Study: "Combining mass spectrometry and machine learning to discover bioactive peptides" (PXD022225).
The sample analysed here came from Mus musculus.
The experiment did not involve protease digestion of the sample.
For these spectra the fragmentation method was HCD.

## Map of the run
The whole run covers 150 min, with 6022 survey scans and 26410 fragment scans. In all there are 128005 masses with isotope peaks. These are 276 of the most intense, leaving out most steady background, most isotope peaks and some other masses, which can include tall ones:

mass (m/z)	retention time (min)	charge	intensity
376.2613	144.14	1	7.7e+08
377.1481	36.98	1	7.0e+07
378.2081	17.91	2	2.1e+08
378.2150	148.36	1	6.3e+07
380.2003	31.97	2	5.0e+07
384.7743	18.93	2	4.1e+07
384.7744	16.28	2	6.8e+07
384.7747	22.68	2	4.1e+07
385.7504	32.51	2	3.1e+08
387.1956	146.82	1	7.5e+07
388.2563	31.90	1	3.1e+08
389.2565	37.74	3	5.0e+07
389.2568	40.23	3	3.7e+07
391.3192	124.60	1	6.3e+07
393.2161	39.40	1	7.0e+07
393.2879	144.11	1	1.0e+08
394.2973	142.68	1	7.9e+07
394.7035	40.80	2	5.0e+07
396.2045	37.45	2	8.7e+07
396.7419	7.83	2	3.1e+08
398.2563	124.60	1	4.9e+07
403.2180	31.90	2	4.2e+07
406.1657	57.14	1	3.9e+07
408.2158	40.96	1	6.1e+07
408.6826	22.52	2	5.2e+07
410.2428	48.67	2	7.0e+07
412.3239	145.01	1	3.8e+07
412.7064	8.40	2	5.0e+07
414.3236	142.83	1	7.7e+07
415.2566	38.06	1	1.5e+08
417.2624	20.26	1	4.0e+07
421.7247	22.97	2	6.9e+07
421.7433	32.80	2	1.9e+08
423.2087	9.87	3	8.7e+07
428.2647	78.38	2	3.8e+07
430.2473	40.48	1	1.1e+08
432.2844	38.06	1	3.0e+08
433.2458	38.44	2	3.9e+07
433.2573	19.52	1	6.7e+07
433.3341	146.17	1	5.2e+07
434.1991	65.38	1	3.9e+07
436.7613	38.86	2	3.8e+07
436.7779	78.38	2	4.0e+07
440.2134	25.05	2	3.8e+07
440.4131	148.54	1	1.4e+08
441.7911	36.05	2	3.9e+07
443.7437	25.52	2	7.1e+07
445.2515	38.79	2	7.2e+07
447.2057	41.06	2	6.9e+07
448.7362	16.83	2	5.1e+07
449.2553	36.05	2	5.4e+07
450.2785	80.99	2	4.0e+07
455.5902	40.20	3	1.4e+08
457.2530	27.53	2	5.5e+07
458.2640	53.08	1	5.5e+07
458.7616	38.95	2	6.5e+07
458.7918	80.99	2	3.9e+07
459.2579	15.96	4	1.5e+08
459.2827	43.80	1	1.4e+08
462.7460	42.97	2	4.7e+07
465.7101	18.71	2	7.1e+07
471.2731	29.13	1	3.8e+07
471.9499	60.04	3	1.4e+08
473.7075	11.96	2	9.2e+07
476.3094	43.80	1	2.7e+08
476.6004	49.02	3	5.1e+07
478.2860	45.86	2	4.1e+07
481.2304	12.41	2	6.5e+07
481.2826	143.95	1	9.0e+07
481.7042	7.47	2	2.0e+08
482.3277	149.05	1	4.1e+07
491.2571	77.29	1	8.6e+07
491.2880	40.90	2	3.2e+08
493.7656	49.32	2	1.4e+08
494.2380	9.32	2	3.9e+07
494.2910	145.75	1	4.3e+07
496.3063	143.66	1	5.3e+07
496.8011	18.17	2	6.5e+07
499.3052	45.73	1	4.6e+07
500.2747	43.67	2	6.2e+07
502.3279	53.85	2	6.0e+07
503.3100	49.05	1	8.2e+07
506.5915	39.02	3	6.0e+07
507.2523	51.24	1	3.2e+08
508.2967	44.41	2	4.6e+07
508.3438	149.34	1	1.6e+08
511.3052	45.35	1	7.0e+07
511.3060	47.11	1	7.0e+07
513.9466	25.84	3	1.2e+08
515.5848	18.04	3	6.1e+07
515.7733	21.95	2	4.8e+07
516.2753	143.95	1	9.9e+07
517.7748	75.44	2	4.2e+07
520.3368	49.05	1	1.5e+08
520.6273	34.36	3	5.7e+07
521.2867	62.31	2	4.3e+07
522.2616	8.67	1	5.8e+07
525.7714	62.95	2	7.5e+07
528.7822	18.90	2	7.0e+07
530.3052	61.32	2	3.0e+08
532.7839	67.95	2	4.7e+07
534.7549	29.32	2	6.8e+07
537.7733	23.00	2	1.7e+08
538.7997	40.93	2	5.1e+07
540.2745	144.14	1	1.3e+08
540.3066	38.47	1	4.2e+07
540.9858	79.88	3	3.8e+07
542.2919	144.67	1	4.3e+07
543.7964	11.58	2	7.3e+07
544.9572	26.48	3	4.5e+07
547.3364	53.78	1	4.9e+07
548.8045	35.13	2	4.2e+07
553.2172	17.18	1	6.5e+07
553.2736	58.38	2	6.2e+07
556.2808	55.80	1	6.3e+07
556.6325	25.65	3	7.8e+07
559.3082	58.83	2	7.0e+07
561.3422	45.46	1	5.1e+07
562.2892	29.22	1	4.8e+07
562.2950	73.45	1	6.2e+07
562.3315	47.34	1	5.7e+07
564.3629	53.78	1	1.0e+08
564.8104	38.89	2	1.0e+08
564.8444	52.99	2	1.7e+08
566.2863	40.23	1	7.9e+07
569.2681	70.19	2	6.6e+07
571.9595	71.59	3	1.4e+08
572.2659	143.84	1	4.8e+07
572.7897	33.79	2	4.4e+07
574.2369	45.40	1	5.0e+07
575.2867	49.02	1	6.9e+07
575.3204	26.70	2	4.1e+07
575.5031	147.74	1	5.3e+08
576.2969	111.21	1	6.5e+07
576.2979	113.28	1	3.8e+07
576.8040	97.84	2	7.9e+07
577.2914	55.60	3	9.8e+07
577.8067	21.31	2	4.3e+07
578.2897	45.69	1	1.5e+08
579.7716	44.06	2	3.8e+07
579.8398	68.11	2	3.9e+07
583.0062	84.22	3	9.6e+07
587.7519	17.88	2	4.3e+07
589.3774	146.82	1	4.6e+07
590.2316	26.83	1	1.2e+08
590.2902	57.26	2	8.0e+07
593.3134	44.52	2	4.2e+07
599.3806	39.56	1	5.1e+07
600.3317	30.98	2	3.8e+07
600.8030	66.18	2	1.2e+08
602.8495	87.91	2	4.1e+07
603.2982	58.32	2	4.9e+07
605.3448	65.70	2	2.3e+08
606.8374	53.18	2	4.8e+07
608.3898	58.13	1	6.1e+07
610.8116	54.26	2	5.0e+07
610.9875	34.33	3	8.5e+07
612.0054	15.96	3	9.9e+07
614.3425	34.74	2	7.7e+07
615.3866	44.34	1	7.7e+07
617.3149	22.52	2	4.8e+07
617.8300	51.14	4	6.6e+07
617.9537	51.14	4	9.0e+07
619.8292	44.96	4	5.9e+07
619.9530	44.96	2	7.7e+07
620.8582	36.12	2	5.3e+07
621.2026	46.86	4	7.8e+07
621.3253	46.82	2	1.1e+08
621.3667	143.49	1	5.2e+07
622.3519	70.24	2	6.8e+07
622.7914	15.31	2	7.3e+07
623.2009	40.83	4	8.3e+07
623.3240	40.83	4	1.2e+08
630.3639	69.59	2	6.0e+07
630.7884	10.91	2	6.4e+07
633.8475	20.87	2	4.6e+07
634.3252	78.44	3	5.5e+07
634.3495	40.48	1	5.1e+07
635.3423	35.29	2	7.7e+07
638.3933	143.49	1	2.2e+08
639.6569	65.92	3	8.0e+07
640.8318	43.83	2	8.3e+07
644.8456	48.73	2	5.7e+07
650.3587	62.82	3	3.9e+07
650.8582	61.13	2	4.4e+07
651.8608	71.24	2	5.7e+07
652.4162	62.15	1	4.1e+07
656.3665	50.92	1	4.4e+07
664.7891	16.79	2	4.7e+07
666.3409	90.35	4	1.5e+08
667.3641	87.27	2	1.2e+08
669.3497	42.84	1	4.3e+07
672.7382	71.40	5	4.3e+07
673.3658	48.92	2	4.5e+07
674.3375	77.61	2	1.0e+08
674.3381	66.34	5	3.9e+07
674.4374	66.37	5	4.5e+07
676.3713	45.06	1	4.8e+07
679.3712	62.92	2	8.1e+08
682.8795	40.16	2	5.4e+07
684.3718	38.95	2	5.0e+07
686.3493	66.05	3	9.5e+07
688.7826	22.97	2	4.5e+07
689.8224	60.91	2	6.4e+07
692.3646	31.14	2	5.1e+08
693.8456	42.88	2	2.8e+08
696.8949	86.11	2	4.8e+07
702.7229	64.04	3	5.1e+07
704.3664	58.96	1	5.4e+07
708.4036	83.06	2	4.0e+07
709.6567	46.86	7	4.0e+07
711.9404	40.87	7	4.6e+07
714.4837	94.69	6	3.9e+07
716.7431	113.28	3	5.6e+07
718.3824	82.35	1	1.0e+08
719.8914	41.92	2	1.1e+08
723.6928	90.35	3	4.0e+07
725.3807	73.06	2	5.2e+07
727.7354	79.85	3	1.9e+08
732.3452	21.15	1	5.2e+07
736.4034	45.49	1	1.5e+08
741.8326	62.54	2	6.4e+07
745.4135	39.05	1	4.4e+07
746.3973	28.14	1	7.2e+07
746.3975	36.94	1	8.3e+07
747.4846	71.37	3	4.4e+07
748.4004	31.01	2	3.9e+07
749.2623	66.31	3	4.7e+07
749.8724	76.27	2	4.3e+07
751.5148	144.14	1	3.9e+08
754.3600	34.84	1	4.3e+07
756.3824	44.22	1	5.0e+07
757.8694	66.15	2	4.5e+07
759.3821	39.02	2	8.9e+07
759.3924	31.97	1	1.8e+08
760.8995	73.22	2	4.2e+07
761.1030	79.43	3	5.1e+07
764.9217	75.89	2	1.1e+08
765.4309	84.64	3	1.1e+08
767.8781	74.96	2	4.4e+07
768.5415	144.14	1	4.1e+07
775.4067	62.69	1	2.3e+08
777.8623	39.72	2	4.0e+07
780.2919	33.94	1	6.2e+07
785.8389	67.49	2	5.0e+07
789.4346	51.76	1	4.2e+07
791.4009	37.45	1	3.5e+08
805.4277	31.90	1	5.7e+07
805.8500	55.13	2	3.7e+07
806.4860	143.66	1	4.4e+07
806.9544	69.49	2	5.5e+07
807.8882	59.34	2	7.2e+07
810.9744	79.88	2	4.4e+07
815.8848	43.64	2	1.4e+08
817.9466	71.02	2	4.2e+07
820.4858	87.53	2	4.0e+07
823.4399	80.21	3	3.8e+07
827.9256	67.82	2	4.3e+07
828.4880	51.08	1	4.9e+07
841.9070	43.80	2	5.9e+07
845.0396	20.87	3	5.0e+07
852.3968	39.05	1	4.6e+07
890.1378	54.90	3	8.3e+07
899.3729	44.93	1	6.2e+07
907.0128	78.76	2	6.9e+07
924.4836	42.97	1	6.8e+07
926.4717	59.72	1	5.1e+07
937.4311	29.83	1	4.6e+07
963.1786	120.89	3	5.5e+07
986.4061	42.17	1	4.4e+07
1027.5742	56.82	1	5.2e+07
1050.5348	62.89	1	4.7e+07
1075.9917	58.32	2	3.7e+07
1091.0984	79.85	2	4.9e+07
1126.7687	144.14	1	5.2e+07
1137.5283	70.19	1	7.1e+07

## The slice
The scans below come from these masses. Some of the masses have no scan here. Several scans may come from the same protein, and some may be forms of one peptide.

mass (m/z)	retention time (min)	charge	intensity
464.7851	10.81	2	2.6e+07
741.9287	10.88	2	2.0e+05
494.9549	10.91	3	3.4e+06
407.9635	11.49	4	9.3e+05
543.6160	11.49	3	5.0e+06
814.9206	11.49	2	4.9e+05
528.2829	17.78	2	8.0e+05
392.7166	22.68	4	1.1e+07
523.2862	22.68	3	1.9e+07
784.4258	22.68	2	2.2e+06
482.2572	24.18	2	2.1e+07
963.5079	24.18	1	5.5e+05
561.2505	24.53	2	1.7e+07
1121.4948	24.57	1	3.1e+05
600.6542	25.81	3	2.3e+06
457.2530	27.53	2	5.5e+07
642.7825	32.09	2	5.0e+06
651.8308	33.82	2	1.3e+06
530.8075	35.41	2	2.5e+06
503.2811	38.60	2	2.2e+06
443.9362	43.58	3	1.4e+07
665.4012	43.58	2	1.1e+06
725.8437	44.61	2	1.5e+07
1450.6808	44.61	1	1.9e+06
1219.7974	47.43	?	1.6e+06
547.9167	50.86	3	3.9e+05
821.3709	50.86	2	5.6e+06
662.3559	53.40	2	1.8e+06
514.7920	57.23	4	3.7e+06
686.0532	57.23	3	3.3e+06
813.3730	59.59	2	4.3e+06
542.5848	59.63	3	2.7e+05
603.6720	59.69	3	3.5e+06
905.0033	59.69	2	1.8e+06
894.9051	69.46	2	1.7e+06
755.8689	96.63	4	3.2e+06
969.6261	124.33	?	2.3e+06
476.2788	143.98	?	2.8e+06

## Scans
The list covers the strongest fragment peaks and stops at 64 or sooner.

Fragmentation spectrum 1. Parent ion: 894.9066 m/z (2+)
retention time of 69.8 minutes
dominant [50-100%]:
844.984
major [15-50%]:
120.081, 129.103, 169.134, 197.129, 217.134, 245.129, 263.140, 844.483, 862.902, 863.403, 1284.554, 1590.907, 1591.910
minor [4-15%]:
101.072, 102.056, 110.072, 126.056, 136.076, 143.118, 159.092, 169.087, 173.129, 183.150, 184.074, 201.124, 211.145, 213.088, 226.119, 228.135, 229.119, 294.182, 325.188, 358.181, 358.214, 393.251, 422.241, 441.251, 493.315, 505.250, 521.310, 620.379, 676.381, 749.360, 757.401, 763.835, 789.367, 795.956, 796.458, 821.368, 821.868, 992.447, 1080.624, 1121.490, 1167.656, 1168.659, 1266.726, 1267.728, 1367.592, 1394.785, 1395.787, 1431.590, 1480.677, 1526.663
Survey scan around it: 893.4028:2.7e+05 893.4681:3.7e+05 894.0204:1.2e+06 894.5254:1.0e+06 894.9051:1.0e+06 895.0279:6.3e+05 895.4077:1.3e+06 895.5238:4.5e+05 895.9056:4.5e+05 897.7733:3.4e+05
What it could be: {"FPLM[+15.9949]YEENSRENPF": "99%"}
Fragment annotation:
- 102.056: imm E
- 120.081: imm F
- 136.076: imm Y
- 217.134: a2
- 245.129: b2
- 263.140: y2
- 358.181: int PLM[+15.9949]
- 358.214: b3
- 441.251: b4-CH4SO
- 505.250: b4
- 749.360: y6
- 763.835: b12++
- 789.367: y13-CH4SO++
- 821.368: y13++
- 821.868: y13++ isotope
- 862.902: prec-CH4SO++
- 863.403: y7
- 992.447: y8
- 1121.490: y9
- 1284.554: y10
- 1367.592: y11-CH4SO
- 1431.590: y11
- 1480.677: y12-CH4SO
- 1526.663: b12
Further peaks fit a co-eluting peptide: VPPVQVSPLIKFGRYS, charge 2, m/z 894.02; its peaks: b2 197.129, b3 294.182, b4 393.251, b5 521.310, b6 620.379, y6 757.401, y9 1080.624, y10 1167.656, y11 1266.726, y12 1394.785, y14 1590.907

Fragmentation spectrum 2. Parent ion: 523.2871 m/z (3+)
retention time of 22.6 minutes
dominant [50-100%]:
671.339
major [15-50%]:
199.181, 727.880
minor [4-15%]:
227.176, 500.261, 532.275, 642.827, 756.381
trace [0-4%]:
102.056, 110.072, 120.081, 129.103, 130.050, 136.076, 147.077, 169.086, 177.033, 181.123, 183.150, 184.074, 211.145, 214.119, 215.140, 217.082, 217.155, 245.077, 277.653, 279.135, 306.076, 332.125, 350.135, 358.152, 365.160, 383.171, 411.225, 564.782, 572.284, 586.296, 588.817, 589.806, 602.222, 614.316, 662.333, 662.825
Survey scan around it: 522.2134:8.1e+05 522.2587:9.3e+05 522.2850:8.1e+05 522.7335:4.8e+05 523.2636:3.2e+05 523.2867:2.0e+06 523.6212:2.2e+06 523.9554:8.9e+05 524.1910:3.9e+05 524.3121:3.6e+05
What it could be: {"IIGGVESRPHSRPY": "99%"}
Fragment annotation:
- 102.056: imm E
- 110.072: imm H
- 136.076: imm Y
- 199.181: a2
- 214.119: int GGV
- 217.082: int ES
- 227.176: b2
- 279.135: y2
- 500.261: y8++
- 564.782: y9++
- 614.316: y10++
- 642.827: y11++
- 662.333: y12-H2O++
- 662.825: y12-NH3++
- 671.339: y12++
- 727.880: y13++
- 756.381: y6

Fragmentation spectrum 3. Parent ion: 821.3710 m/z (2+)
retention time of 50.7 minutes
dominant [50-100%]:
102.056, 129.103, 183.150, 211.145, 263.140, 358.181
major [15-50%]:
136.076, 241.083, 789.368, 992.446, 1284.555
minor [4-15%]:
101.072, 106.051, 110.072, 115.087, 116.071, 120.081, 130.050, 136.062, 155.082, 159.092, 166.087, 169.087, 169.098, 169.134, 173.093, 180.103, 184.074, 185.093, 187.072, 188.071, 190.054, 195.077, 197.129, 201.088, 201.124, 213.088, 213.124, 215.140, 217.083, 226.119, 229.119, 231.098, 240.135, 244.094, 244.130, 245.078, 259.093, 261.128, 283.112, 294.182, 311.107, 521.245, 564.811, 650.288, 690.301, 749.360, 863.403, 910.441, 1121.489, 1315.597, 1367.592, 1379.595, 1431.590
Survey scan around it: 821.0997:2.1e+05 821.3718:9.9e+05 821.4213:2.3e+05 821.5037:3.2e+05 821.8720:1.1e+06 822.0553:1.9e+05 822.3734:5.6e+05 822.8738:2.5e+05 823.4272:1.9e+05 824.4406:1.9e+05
Against scan 1, this peptide measures about 147.07 Da lighter. Recurring here: scan 1's y2, y6, y7, y8, y9, y10 and y11. Shifted by that mass, divided by the ion's charge: scan 1's b3 to 211.145 (b2 here), b4 to 358.181 (b3 here), b12 to 1379.595 (b11 here), b12++ to 690.301 (b11++ here).
What it could be: {"PLM[+15.9949]YEENSRENPF": "99%"}
Fragment annotation:
- 102.056: imm E
- 120.081: imm F
- 136.076: imm Y
- 166.087: y1
- 183.150: a2
- 211.145: b2
- 231.098: int EE-CO
- 241.083: int EE-H2O
- 244.094: int EN
- 259.093: int EE
- 261.128: int LM[+15.9949]
- 263.140: y2
- 283.112: int M[+15.9949]Y-CO
- 294.182: b3-CH4SO
- 311.107: int M[+15.9949]Y
- 358.181: b3
- 521.245: b4
- 650.288: b5
- 690.301: b11++
- 749.360: y6
- 789.368: prec-CH4SO++
- 863.403: y7
- 992.446: y8
- 1121.489: y9
- 1284.555: y10
- 1315.597: b11-CH4SO
- 1367.592: y11-CH4SO
- 1379.595: b11
- 1431.590: y11

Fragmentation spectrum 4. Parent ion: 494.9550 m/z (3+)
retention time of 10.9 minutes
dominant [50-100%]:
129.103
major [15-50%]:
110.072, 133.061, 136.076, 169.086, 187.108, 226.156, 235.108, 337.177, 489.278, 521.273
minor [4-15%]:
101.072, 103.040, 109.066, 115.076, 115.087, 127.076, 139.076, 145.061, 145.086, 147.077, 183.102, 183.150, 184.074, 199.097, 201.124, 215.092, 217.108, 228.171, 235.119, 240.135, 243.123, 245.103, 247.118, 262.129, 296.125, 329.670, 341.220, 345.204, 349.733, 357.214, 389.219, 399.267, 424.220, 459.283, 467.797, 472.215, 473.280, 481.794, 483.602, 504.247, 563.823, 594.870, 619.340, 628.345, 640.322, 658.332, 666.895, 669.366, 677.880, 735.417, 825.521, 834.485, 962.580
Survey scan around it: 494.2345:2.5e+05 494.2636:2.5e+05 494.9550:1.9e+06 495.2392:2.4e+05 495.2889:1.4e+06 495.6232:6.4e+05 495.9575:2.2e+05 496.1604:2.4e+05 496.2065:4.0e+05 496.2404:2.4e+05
What it could be: {"KVEKQIVHPKYN": "99%"}
Fragment annotation:
- 101.072: imm Q
- 110.072: imm H
- 133.061: y1
- 136.076: imm Y
- 226.156: int PK
- 228.171: b2
- 235.119: int HP
- 296.125: y2
- 329.670: y5++
- 341.220: int QIV
- 357.214: b3
- 389.219: int PKY
- 424.220: y3
- 473.280: b8-NH3++
- 481.794: b8++
- 489.278: prec-NH3+++
- 504.247: y4-NH3
- 521.273: y4
- 563.823: y9++
- 619.340: y10-H2O++
- 628.345: y10++
- 658.332: y5
- 666.895: b11-H2O++
- 669.366: y11-NH3++
- 677.880: y11++
- 825.521: b7
- 962.580: b8

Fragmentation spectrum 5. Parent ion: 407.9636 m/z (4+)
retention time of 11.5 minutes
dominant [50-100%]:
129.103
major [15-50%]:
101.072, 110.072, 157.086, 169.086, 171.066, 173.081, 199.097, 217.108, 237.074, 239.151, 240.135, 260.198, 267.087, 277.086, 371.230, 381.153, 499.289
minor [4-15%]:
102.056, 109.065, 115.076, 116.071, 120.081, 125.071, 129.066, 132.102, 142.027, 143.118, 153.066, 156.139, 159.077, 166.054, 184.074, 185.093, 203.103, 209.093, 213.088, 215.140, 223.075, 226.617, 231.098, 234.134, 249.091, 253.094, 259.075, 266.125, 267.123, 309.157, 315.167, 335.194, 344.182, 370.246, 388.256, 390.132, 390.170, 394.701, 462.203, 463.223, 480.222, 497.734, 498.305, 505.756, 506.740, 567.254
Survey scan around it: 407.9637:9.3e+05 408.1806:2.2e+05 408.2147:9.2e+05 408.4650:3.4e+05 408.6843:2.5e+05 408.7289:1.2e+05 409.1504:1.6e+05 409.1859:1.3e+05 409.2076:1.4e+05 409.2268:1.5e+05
What it could be: {"GAHDVSKTESTQQKI": "99%"}
Fragment annotation:
- 101.072: a2
- 102.056: imm E
- 110.072: imm H
- 129.066: b2
- 132.102: y1
- 260.198: y2
- 266.125: b3
- 370.246: y3-H2O
- 371.230: y3-NH3
- 381.153: b4
- 388.256: y3
- 463.223: b9++
- 480.222: b5
- 497.734: b10-H2O++
- 498.305: y4-H2O
- 499.289: y4-NH3
- 506.740: b10++
- 567.254: b6

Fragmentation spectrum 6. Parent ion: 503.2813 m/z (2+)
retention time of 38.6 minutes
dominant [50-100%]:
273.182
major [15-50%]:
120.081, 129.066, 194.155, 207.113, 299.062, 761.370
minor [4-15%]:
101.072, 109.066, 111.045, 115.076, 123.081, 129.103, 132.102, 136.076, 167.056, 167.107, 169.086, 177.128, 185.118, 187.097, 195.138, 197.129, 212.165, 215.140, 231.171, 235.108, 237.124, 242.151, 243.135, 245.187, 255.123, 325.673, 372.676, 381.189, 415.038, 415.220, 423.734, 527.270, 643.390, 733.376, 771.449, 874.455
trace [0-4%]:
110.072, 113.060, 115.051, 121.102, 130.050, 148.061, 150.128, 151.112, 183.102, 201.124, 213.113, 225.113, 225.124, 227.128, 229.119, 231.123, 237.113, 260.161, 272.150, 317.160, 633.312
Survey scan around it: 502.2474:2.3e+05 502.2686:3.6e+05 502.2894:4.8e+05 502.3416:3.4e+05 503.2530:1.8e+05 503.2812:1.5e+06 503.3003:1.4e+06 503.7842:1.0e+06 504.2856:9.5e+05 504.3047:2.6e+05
What it could be: {"SFQRNQLL": "98%"}
Fragment annotation:
- 101.072: imm Q
- 120.081: imm F
- 132.102: y1
- 207.113: a2
- 235.108: b2
- 245.187: y2
- 317.160: b5++
- 372.676: b6-NH3++
- 381.189: b6++
- 527.270: int QRNQ
- 633.312: b5
- 643.390: y5
- 733.376: a6
- 761.370: b6
- 771.449: y6
- 874.455: b7

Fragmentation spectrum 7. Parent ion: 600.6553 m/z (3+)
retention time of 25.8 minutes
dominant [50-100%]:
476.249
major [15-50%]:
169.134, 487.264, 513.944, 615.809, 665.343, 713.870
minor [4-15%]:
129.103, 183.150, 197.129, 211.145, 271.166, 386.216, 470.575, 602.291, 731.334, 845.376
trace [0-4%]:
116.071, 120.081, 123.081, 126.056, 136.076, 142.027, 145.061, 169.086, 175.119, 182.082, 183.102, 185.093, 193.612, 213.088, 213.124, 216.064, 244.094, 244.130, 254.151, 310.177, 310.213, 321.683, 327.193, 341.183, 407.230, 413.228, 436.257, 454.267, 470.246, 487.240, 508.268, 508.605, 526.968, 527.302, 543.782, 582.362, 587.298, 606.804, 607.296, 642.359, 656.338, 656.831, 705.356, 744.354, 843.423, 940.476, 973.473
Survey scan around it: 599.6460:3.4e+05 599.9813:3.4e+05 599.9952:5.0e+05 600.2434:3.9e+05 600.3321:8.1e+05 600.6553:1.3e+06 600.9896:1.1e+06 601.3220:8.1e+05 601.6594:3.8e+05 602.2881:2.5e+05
What it could be: not identified

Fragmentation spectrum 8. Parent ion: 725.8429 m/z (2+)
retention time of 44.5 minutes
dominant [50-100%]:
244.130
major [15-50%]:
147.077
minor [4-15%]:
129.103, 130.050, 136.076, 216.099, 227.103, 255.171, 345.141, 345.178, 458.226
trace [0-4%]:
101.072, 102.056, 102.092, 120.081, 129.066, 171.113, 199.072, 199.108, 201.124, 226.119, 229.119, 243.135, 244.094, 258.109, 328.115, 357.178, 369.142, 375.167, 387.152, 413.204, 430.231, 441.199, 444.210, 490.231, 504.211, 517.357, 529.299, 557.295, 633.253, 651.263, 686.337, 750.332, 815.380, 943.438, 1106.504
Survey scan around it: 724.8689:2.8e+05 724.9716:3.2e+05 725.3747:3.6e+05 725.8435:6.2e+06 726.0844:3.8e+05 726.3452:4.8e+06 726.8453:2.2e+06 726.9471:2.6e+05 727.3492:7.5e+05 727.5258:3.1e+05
What it could be: {"TNEIVEEQYTPQ": "99%"}
Fragment annotation:
- 101.072: imm Q
- 102.056: imm E
- 129.066: y1-H2O
- 130.050: y1-NH3
- 136.076: imm Y
- 147.077: y1
- 171.113: int TP-CO
- 199.072: b2-NH3
- 199.108: int TP
- 201.124: int VE-CO
- 216.099: b2
- 226.119: y2-H2O
- 227.103: y2-NH3
- 229.119: int VE
- 243.135: int EI
- 244.094: int NE
- 244.130: y2
- 258.109: int EQ
- 328.115: b3-NH3
- 345.141: b3
- 345.178: y3
- 357.178: int NEI
- 369.142: int EEQ-H2O
- 387.152: int EEQ
- 430.231: a4
- 441.199: b4-NH3
- 458.226: b4
- 490.231: y4-H2O
- 529.299: a5
- 557.295: b5
- 686.337: b6
- 815.380: b7
- 943.438: b8
- 1106.504: b9

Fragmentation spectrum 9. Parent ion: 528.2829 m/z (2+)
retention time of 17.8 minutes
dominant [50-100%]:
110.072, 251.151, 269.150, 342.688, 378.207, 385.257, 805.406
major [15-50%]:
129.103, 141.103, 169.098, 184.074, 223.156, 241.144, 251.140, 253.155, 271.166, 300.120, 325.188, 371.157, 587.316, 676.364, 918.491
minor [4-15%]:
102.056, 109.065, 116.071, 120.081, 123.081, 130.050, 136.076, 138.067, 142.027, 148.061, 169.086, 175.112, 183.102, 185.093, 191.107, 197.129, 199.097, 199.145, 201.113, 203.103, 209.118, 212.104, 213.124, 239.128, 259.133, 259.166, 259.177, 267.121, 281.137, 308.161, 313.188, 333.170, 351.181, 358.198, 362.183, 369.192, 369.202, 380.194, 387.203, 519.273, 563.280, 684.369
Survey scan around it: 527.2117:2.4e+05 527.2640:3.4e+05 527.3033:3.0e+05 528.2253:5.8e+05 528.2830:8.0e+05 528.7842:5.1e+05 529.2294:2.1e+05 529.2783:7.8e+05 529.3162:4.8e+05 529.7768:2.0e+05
What it could be: {"HLEITTERG": "90%"}
Fragment annotation:
- 102.056: imm E
- 110.072: imm H
- 223.156: a2
- 251.151: b2
- 362.183: b3-H2O
- 369.192: int TER-H2O
- 380.194: b3
- 387.203: int TER
- 519.273: prec-H2O++
- 563.280: y5
- 676.364: y6
- 805.406: y7
- 918.491: y8

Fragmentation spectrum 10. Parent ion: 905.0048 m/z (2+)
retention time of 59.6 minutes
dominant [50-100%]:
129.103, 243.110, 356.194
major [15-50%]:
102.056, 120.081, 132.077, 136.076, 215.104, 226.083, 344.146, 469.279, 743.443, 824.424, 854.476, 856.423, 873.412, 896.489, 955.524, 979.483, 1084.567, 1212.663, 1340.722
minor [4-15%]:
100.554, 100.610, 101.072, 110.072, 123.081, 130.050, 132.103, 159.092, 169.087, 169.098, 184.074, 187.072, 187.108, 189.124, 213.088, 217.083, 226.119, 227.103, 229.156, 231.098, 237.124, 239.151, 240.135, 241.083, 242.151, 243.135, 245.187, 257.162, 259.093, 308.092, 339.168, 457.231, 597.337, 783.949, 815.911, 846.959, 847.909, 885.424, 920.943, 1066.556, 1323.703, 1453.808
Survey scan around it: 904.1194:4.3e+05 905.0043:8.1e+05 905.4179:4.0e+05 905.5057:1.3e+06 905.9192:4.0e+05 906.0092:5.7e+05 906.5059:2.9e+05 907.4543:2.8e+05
What it could be: {"NQLLQKEPDLRLENV": "99%"}
Fragment annotation:
- 101.072: imm Q
- 102.056: imm E
- 213.088: int PD
- 215.104: y2-NH3
- 226.083: b2-NH3
- 227.103: int EP
- 242.151: int QL
- 243.110: b2
- 243.135: int LE
- 257.162: int QK
- 339.168: b3-NH3
- 344.146: y3-NH3
- 356.194: b3
- 457.231: y4-NH3
- 469.279: b4
- 597.337: b5
- 743.443: y6
- 783.949: y13++
- 854.476: b7
- 896.489: prec-NH3++
- 955.524: y8
- 1066.556: b9
- 1084.567: y9
- 1212.663: y10
- 1323.703: y11-NH3
- 1340.722: y11
- 1453.808: y12

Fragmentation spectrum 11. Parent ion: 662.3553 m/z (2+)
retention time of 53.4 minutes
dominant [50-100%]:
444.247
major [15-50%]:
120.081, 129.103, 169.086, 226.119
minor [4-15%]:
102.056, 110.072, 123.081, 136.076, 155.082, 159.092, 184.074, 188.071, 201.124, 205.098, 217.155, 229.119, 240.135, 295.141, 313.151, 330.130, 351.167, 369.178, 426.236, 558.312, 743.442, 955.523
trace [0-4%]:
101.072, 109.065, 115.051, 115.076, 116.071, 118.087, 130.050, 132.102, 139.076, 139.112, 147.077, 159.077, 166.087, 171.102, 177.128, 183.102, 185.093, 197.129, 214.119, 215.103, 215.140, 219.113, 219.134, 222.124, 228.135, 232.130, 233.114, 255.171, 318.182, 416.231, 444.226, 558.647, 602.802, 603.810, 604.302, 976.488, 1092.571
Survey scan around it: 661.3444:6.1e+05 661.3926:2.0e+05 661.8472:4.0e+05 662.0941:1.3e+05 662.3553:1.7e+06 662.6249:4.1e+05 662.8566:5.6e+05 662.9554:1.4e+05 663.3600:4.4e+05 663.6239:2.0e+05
Compared with scan 10, the neutral mass is about 485.30 Da lighter. The peaks in common include that scan's y6 and y8. Moved by the same mass: that scan's b7 to 369.178 (b3 here).
What it could be: {"[-17.0265]-QKEPDLRLENV": "99%"}
Fragment annotation:
- 101.072: imm Q
- 102.056: imm E
- 118.087: y1
- 214.119: y2-H2O
- 215.103: y2-NH3
- 222.124: b2-H2O
- 232.130: y2
- 240.135: b2
- 351.167: b3-H2O
- 369.178: b3
- 603.810: b10++
- 743.442: y6
- 955.523: y8
- 1092.571: b9

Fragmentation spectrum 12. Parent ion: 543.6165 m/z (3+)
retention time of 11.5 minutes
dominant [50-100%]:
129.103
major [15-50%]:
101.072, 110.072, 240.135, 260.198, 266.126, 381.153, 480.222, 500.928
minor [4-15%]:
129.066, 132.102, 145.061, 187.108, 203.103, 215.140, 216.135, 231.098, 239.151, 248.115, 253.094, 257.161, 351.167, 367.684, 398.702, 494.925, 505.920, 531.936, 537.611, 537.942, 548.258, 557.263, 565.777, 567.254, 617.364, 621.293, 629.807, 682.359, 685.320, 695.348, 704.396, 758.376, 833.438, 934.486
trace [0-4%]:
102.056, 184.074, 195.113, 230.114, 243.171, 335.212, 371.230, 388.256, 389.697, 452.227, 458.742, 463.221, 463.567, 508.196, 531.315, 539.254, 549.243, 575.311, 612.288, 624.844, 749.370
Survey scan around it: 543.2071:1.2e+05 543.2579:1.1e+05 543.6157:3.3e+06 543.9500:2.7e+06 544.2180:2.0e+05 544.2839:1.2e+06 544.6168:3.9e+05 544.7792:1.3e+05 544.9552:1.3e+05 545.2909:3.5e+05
The same neutral mass as scan 5, at another charge and at about the same time. Shared peaks include that scan's b3, b4, b5, b6, b9++, y1, y2 and y3.
What it could be: {"GAHDVSKTESTQQKI": "99%"}
Fragment annotation:
- 101.072: a2
- 102.056: imm E
- 110.072: imm H
- 129.066: b2
- 132.102: y1
- 187.108: int VS
- 203.103: int TE-CO
- 216.135: int SK
- 230.114: int TQ
- 231.098: int TE
- 243.171: y2-NH3
- 248.115: b3-H2O
- 253.094: int HD
- 257.161: int QK
- 260.198: y2
- 266.126: b3
- 371.230: y3-NH3
- 381.153: b4
- 388.256: y3
- 389.697: b8-H2O++
- 398.702: b8++
- 452.227: a5
- 458.742: y8-H2O++
- 463.221: b9++
- 480.222: b5
- 500.928: y13+++
- 537.611: prec-H2O+++
- 537.942: prec-NH3+++
- 548.258: b11-H2O++
- 549.243: b6-H2O
- 557.263: b11++
- 567.254: b6
- 575.311: y10++
- 612.288: b12-H2O++
- 617.364: y5
- 621.293: b12++
- 624.844: y11++
- 682.359: y12++
- 685.320: b13++
- 695.348: b7
- 704.396: y6
- 749.370: b14++
- 833.438: y7
- 934.486: y8

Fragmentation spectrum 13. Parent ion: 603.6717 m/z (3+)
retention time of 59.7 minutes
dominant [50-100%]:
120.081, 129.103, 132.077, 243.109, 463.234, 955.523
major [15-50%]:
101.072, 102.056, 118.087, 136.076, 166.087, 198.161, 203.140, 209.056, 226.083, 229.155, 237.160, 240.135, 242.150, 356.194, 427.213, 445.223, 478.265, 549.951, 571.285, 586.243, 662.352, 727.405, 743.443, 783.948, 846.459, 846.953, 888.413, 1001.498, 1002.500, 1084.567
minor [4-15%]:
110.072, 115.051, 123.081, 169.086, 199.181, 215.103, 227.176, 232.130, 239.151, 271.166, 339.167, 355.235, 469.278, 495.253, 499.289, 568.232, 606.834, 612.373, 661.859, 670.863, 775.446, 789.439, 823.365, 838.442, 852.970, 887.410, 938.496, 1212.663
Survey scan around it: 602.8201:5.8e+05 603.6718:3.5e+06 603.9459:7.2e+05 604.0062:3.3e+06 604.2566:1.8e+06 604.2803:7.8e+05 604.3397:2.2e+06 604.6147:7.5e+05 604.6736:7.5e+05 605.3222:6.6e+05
Same neutral mass as scan 10, in a different charge state and at about the same time. Shared peaks include scan 10's b2, b3, b4, y6, y8, y9, y10 and y13++.
What it could be: {"NQLLQKEPDLRLENV": "99%"}
Fragment annotation:
- 101.072: imm Q
- 102.056: imm E
- 118.087: y1
- 215.103: y2-NH3
- 226.083: b2-NH3
- 232.130: y2
- 243.109: b2
- 339.167: b3-NH3
- 355.235: int QLL
- 356.194: b3
- 469.278: b4
- 478.265: y8++
- 499.289: int LQKE
- 606.834: y10++
- 661.859: y11-H2O++
- 662.352: y11-NH3++
- 670.863: y11++
- 727.405: y12++
- 743.443: y6
- 783.948: y13++
- 789.439: b13++
- 846.459: b14++
- 938.496: y8-NH3
- 955.523: y8
- 1084.567: y9
- 1212.663: y10

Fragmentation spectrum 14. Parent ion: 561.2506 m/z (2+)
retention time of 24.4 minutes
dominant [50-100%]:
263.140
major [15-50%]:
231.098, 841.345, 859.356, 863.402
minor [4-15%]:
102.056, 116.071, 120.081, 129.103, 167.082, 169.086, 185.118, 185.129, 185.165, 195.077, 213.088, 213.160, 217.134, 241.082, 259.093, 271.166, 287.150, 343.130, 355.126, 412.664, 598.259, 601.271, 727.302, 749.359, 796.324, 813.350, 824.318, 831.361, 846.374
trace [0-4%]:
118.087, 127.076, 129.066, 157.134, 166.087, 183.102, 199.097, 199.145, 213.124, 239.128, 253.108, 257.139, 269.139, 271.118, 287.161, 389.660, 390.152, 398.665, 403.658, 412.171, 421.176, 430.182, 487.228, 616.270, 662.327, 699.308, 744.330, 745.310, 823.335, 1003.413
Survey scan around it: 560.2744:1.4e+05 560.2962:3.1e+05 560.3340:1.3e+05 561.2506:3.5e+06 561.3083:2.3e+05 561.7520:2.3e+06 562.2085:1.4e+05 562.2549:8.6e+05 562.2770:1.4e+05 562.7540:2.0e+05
Relative to scan 3, the neutral mass is about 520.24 Da lighter. Shared peaks include that scan's y1, y2, y6 and y7. Moved by the same mass, divided by the ion's charge: that scan's b11 to 859.356 (b7 here), b11++ to 430.182 (b7++ here).
What it could be: {"EENSRENPF": "99%"}
Fragment annotation:
- 102.056: a1
- 120.081: imm F
- 166.087: y1
- 231.098: a2
- 241.082: b2-H2O
- 259.093: b2
- 263.140: y2
- 355.126: b3-H2O
- 421.176: b7-H2O++
- 430.182: b7++
- 487.228: int ENSR
- 598.259: b5-H2O
- 616.270: b5
- 662.327: y5
- 727.302: b6-H2O
- 745.310: b6
- 749.359: y6
- 831.361: a7
- 841.345: b7-H2O
- 846.374: y7-NH3
- 859.356: b7
- 863.402: y7

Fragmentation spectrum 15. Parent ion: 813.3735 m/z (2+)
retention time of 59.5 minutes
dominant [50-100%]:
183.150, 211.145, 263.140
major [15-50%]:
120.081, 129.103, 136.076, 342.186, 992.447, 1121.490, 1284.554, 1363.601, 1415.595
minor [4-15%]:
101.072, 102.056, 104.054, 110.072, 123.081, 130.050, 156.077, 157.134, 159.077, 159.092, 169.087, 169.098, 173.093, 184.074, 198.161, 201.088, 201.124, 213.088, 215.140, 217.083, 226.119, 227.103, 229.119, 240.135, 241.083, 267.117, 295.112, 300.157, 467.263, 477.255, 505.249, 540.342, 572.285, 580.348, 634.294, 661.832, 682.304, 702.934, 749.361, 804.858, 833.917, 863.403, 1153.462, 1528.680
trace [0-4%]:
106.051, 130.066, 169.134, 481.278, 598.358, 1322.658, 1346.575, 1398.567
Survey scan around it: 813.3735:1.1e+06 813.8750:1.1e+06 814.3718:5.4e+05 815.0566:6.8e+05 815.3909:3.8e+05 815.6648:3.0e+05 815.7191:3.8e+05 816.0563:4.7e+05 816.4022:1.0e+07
Relative to scan 3, the neutral mass is about 15.99 Da lighter. The peaks in common include that scan's b2, y2, y6, y7, y8, y9 and y10. Moved by the same mass, divided by the ion's charge: that scan's b3 to 342.186, b4 to 505.249, b5 to 634.294, b11 to 1363.601, b11++ to 682.304.
What it could be: {"PLMYEENSRENPF": "99%"}
Fragment annotation:
- 102.056: imm E
- 104.054: imm M
- 120.081: imm F
- 136.076: imm Y
- 183.150: a2
- 211.145: b2
- 263.140: y2
- 267.117: int MY-CO
- 295.112: int MY
- 342.186: b3
- 477.255: a4
- 505.249: b4
- 634.294: b5
- 682.304: b11++
- 749.361: y6
- 804.858: prec-NH3++
- 863.403: y7
- 992.447: y8
- 1121.490: y9
- 1284.554: y10
- 1346.575: b11-NH3
- 1363.601: b11
- 1398.567: y11-NH3
- 1415.595: y11
- 1528.680: y12

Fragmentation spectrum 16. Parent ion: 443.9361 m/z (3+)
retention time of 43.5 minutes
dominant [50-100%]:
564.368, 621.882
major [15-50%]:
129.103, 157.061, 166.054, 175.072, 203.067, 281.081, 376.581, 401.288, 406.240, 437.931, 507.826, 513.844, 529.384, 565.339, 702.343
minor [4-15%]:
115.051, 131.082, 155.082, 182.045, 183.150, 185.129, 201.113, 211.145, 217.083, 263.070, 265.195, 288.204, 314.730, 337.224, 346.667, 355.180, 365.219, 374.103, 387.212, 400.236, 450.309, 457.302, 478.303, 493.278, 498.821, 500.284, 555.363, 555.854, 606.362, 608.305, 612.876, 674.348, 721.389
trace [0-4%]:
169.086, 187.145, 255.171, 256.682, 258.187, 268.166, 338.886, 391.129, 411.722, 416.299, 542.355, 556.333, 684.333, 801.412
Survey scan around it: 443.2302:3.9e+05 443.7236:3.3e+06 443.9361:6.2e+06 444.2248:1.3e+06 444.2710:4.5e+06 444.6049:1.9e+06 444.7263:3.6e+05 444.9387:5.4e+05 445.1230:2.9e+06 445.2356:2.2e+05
What it could be: {"SDTLREVKLRI": "99%"}
Fragment annotation:
- 175.072: a2
- 203.067: b2
- 217.083: int DT
- 256.682: y4-NH3++
- 265.195: y4++
- 288.204: y2
- 314.730: y5++
- 376.581: y9+++
- 401.288: y3
- 437.931: prec-H2O+++
- 457.302: y7++
- 500.284: int TLRE
- 513.844: y8++
- 529.384: y4
- 555.363: y9-H2O++
- 555.854: y9-NH3++
- 564.368: y9++
- 612.876: y10-H2O++
- 621.882: y10++
- 674.348: a6
- 684.333: b6-H2O
- 702.343: b6
- 801.412: b7

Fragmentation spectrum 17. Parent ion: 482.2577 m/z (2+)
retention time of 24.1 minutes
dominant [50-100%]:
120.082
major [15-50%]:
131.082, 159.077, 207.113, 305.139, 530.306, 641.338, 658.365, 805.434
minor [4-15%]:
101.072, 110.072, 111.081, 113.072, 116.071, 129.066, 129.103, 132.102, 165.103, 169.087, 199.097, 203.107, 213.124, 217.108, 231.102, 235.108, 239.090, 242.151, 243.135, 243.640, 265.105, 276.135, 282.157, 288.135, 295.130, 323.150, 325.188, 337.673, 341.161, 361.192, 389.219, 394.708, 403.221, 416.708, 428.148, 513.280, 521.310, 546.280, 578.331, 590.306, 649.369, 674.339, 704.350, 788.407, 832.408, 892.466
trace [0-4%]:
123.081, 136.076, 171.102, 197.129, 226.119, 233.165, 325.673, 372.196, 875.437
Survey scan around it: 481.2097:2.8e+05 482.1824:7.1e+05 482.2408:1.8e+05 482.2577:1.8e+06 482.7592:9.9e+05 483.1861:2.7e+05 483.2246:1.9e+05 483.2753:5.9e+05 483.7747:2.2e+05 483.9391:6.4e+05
What it could be: {"ASFQRNQL": "99%"}
Fragment annotation:
- 101.072: imm Q
- 120.082: imm F
- 131.082: a2
- 132.102: y1
- 159.077: b2
- 207.113: int SF-CO
- 235.108: int SF
- 242.151: y2-H2O
- 243.135: y2-NH3
- 276.135: int FQ
- 288.135: b3-H2O
- 394.708: y6-NH3++
- 403.221: y6++
- 416.708: b7++
- 513.280: y4-NH3
- 530.306: y4
- 546.280: int FQRN
- 590.306: b5
- 641.338: y5-NH3
- 658.365: y5
- 704.350: b6
- 788.407: y6-NH3
- 805.434: y6
- 832.408: b7
- 875.437: y7-NH3
- 892.466: y7

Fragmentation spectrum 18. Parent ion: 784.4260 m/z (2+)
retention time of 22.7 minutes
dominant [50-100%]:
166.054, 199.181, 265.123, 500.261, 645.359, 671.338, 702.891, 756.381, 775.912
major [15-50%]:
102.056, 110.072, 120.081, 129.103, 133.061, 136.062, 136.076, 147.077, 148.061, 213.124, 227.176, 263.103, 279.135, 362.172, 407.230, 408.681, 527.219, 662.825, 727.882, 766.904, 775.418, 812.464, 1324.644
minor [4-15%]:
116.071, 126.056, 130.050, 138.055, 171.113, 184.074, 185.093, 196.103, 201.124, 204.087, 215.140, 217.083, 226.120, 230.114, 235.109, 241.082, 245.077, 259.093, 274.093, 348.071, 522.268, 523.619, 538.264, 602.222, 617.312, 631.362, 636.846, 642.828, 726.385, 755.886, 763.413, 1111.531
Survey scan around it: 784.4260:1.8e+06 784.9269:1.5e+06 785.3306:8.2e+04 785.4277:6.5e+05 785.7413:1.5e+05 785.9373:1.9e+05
The same neutral mass as scan 2, in a different charge state and at about the same time. Shared peaks include scan 2's b2, y2, y6, y8++, y11++, y12++ and y13++.
What it could be: {"IIGGVESRPHSRPY": "99%"}
Fragment annotation:
- 102.056: imm E
- 110.072: imm H
- 136.076: imm Y
- 171.113: int IG
- 199.181: a2
- 217.083: int ES
- 227.176: b2
- 279.135: y2
- 500.261: y8++
- 522.268: y4
- 636.846: b12-NH3++
- 642.828: y11++
- 645.359: b12++
- 662.825: y12-NH3++
- 671.338: y12++
- 727.882: y13++
- 756.381: y6
- 775.418: prec-H2O++
- 775.912: prec-NH3++
- 812.464: b8
- 1111.531: y9-NH3
- 1324.644: y12-NH3

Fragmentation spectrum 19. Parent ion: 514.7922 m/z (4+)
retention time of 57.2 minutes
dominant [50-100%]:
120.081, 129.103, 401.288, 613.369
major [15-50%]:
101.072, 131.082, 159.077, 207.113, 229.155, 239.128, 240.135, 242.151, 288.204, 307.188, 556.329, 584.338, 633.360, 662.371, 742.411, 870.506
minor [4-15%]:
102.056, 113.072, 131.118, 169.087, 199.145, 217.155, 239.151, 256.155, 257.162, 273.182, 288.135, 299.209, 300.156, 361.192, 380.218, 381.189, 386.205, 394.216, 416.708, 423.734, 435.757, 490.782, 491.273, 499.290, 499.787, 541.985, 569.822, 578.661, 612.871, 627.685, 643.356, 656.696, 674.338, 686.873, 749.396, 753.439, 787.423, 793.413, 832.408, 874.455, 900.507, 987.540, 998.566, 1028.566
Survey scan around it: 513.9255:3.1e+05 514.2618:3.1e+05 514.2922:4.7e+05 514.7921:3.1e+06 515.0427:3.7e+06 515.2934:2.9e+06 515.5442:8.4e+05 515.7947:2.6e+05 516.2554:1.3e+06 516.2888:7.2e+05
Against scan 17, this peptide measures about 1092.64 Da heavier. Shared peaks include scan 17's b2, b7 and b7++.
What it could be: {"ASFQRNQLLQKEPDLRL": "99%"}
Fragment annotation:
- 101.072: imm Q
- 102.056: imm E
- 120.081: imm F
- 131.082: a2
- 159.077: b2
- 242.151: int QL
- 257.162: int QK
- 288.135: b3-H2O
- 288.204: y2
- 307.188: y5++
- 386.205: int QKE
- 401.288: y3
- 416.708: b7++
- 435.757: y7++
- 490.782: y8-H2O++
- 491.273: y8-NH3++
- 499.290: y4-NH3
- 499.787: y8++
- 556.329: y9++
- 584.338: y14+++
- 612.871: y10++
- 613.369: y5
- 633.360: y15+++
- 662.371: y16+++
- 742.411: y6
- 832.408: b7
- 870.506: y7
- 998.566: y8
- 1028.566: prec++

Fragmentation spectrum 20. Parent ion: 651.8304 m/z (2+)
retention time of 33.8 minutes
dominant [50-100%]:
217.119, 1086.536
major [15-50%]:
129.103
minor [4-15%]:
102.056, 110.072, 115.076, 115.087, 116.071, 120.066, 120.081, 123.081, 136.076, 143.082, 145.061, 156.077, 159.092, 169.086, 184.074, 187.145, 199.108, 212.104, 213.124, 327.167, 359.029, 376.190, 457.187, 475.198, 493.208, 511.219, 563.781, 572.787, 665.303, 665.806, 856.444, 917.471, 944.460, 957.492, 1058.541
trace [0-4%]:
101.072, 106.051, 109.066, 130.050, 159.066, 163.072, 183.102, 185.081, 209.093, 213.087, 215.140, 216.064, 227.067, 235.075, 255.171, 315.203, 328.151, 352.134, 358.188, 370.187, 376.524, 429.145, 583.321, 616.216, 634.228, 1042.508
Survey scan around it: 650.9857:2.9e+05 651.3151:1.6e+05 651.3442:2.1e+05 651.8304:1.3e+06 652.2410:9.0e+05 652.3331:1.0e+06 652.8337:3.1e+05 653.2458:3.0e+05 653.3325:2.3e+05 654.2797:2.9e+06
What it could be: {"AAGWGRTGVTEPT": "99%"}
Fragment annotation:
- 102.056: y1-H2O
- 115.087: a2
- 120.066: y1
- 143.082: b2
- 159.092: imm W
- 199.108: y2-H2O
- 217.119: y2
- 328.151: y3-H2O
- 370.187: b8-H2O++
- 856.444: b9
- 917.471: y9
- 957.492: b10
- 1058.541: a11
- 1086.536: b11

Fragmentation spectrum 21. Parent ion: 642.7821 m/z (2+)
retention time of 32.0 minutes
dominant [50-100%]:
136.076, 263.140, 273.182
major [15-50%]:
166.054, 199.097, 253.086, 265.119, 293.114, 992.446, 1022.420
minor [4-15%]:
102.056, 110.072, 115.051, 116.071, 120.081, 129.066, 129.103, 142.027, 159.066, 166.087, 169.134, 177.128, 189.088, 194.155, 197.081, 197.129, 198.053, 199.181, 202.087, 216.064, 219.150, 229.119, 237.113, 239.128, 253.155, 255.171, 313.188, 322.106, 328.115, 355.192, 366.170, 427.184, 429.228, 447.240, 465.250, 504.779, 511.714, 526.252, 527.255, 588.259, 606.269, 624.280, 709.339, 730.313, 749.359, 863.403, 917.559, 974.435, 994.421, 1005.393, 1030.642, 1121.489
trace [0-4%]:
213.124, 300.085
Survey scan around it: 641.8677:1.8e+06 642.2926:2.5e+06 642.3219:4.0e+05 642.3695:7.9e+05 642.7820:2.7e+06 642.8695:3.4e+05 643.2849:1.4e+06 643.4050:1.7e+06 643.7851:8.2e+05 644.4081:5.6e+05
Against scan 14, this peptide measures about 163.06 Da heavier. Recurring here: that scan's y1, y2, y6 and y7. Shifted by that mass, divided by the ion's charge: scan 14's b7 to 1022.420 (b8 here), b7++ to 511.714 (b8++ here).
What it could be: {"YEENSRENPF": "99%"}
Fragment annotation:
- 102.056: imm E
- 120.081: imm F
- 136.076: imm Y
- 166.087: y1
- 263.140: y2
- 265.119: a2
- 293.114: b2
- 511.714: b8++
- 749.359: y6
- 863.403: y7
- 974.435: y8-H2O
- 992.446: y8
- 994.421: a8
- 1005.393: b8-NH3
- 1022.420: b8
- 1121.489: y9

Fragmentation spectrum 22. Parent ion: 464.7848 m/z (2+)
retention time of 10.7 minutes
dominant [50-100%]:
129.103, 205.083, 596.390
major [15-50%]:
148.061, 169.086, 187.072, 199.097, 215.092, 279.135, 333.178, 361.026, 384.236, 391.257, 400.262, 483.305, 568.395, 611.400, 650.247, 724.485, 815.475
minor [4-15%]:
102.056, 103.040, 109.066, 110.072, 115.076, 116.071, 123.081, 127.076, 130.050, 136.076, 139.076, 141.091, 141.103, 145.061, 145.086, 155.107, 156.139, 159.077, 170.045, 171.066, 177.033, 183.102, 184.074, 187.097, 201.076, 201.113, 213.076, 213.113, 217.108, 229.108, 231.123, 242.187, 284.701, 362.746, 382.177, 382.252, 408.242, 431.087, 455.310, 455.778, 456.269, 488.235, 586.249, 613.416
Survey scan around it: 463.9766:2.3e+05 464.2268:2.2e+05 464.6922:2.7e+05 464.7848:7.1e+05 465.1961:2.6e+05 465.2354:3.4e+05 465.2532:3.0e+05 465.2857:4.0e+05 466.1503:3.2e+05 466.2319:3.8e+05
What it could be: {"INRVIKGE": "99%"}
Fragment annotation:
- 102.056: imm E
- 130.050: y1-H2O
- 148.061: y1
- 187.072: y2-H2O
- 205.083: y2
- 333.178: y3
- 362.746: b6++
- 382.252: b7-H2O++
- 384.236: b3
- 391.257: b7++
- 408.242: y7++
- 455.310: a4
- 455.778: prec-H2O++
- 456.269: prec-NH3++
- 483.305: b4
- 568.395: a5
- 596.390: b5
- 724.485: b6
- 815.475: y7

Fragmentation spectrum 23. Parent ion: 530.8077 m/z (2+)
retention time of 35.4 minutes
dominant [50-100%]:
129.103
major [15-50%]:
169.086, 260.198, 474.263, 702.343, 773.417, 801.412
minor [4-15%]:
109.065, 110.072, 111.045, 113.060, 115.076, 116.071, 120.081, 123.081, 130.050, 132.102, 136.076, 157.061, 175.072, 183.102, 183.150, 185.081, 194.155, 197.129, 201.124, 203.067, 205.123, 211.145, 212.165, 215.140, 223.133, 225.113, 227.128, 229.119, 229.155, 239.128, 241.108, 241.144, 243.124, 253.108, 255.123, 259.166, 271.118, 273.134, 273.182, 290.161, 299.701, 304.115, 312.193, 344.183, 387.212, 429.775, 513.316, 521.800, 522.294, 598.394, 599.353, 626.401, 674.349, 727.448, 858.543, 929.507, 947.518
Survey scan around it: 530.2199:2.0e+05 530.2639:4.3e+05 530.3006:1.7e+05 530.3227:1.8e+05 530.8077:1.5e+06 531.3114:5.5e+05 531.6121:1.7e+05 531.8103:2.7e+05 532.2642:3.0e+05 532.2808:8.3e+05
Against scan 16, this peptide measures about 269.19 Da lighter. The peaks in common include scan 16's b2, b6 and b7. Moved by the same mass, divided by the ion's charge: that scan's y3 to 132.102 (y1 here), y4 to 260.198 (y2 here), y9++ to 429.775 (y7++ here).
What it could be: {"SDTLREVKL": "99%"}
Fragment annotation:
- 132.102: y1
- 175.072: a2
- 203.067: b2
- 260.198: y2
- 304.115: b3
- 429.775: y7++
- 513.316: int REVK
- 521.800: prec-H2O++
- 522.294: prec-NH3++
- 626.401: y5-H2O
- 674.349: a6
- 702.343: b6
- 773.417: a7
- 801.412: b7
- 858.543: y7
- 929.507: b8

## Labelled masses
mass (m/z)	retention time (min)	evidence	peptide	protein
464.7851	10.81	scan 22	INRVIKGE	Mcpt4 (or a close relative)
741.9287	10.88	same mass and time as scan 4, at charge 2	KVEKQIVHPKYN	Mcpt4
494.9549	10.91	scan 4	KVEKQIVHPKYN	Mcpt4
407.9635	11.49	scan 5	GAHDVSKTESTQQKI	Mcpt4
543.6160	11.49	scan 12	GAHDVSKTESTQQKI	Mcpt4
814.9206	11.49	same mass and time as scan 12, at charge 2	GAHDVSKTESTQQKI	Mcpt4
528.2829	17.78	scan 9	HLEITTERG	Mcpt4
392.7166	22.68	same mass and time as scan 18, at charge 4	IIGGVESRPHSRPY	Mcpt4 (or a close relative)
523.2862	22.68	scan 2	IIGGVESRPHSRPY	Mcpt4 (or a close relative)
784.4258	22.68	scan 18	IIGGVESRPHSRPY	Mcpt4 (or a close relative)
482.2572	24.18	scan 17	ASFQRNQL	Scg2
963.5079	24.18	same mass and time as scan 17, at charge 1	ASFQRNQL	Scg2
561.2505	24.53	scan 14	EENSRENPF	Scg2
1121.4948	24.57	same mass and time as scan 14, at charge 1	EENSRENPF	Scg2
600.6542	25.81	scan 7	no label	-
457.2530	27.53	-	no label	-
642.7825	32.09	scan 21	YEENSRENPF	Scg2
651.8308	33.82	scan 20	AAGWGRTGVTEPT	Mcpt4
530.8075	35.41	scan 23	SDTLREVKL	Mcpt4
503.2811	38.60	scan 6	SFQRNQLL	Scg2
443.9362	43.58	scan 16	SDTLREVKLRI	Mcpt4
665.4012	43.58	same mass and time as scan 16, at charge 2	SDTLREVKLRI	Mcpt4
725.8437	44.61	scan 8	TNEIVEEQYTPQ	Scg2
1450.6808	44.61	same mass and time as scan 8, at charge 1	TNEIVEEQYTPQ	Scg2
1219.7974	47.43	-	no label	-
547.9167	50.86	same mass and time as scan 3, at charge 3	PLM[+15.9949]YEENSRENPF	Scg2
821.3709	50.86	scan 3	PLM[+15.9949]YEENSRENPF	Scg2
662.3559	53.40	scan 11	[-17.0265]-QKEPDLRLENV	Scg2
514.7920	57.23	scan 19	ASFQRNQLLQKEPDLRL	Scg2
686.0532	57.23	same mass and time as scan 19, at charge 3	ASFQRNQLLQKEPDLRL	Scg2
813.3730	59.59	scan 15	PLMYEENSRENPF	Scg2
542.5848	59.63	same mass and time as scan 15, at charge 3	PLMYEENSRENPF	Scg2
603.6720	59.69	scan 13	NQLLQKEPDLRLENV	Scg2
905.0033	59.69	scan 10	NQLLQKEPDLRLENV	Scg2
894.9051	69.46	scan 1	FPLM[+15.9949]YEENSRENPF	Scg2
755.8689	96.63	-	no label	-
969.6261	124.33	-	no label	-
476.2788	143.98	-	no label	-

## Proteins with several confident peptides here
- Scans 1, 3, 6, 8, 10, 11, 13, 14, 15, 17, 19 and 21: 10 peptides of Secretogranin-2 (Scg2, Q03517). These scans cover residues 28-47, 168-181 and 184-195 of its 617 residues.
- Scans 2, 4, 5, 9, 12, 16, 18, 20, 22 and 23: 8 peptides of Mast cell protease 4 (Mcpt4, P21812). These scans cover residues 21-34, 37-45, 76-102, 145-168 and 239-246 of its 246 residues. 2 of the peptides could also come from a close relative.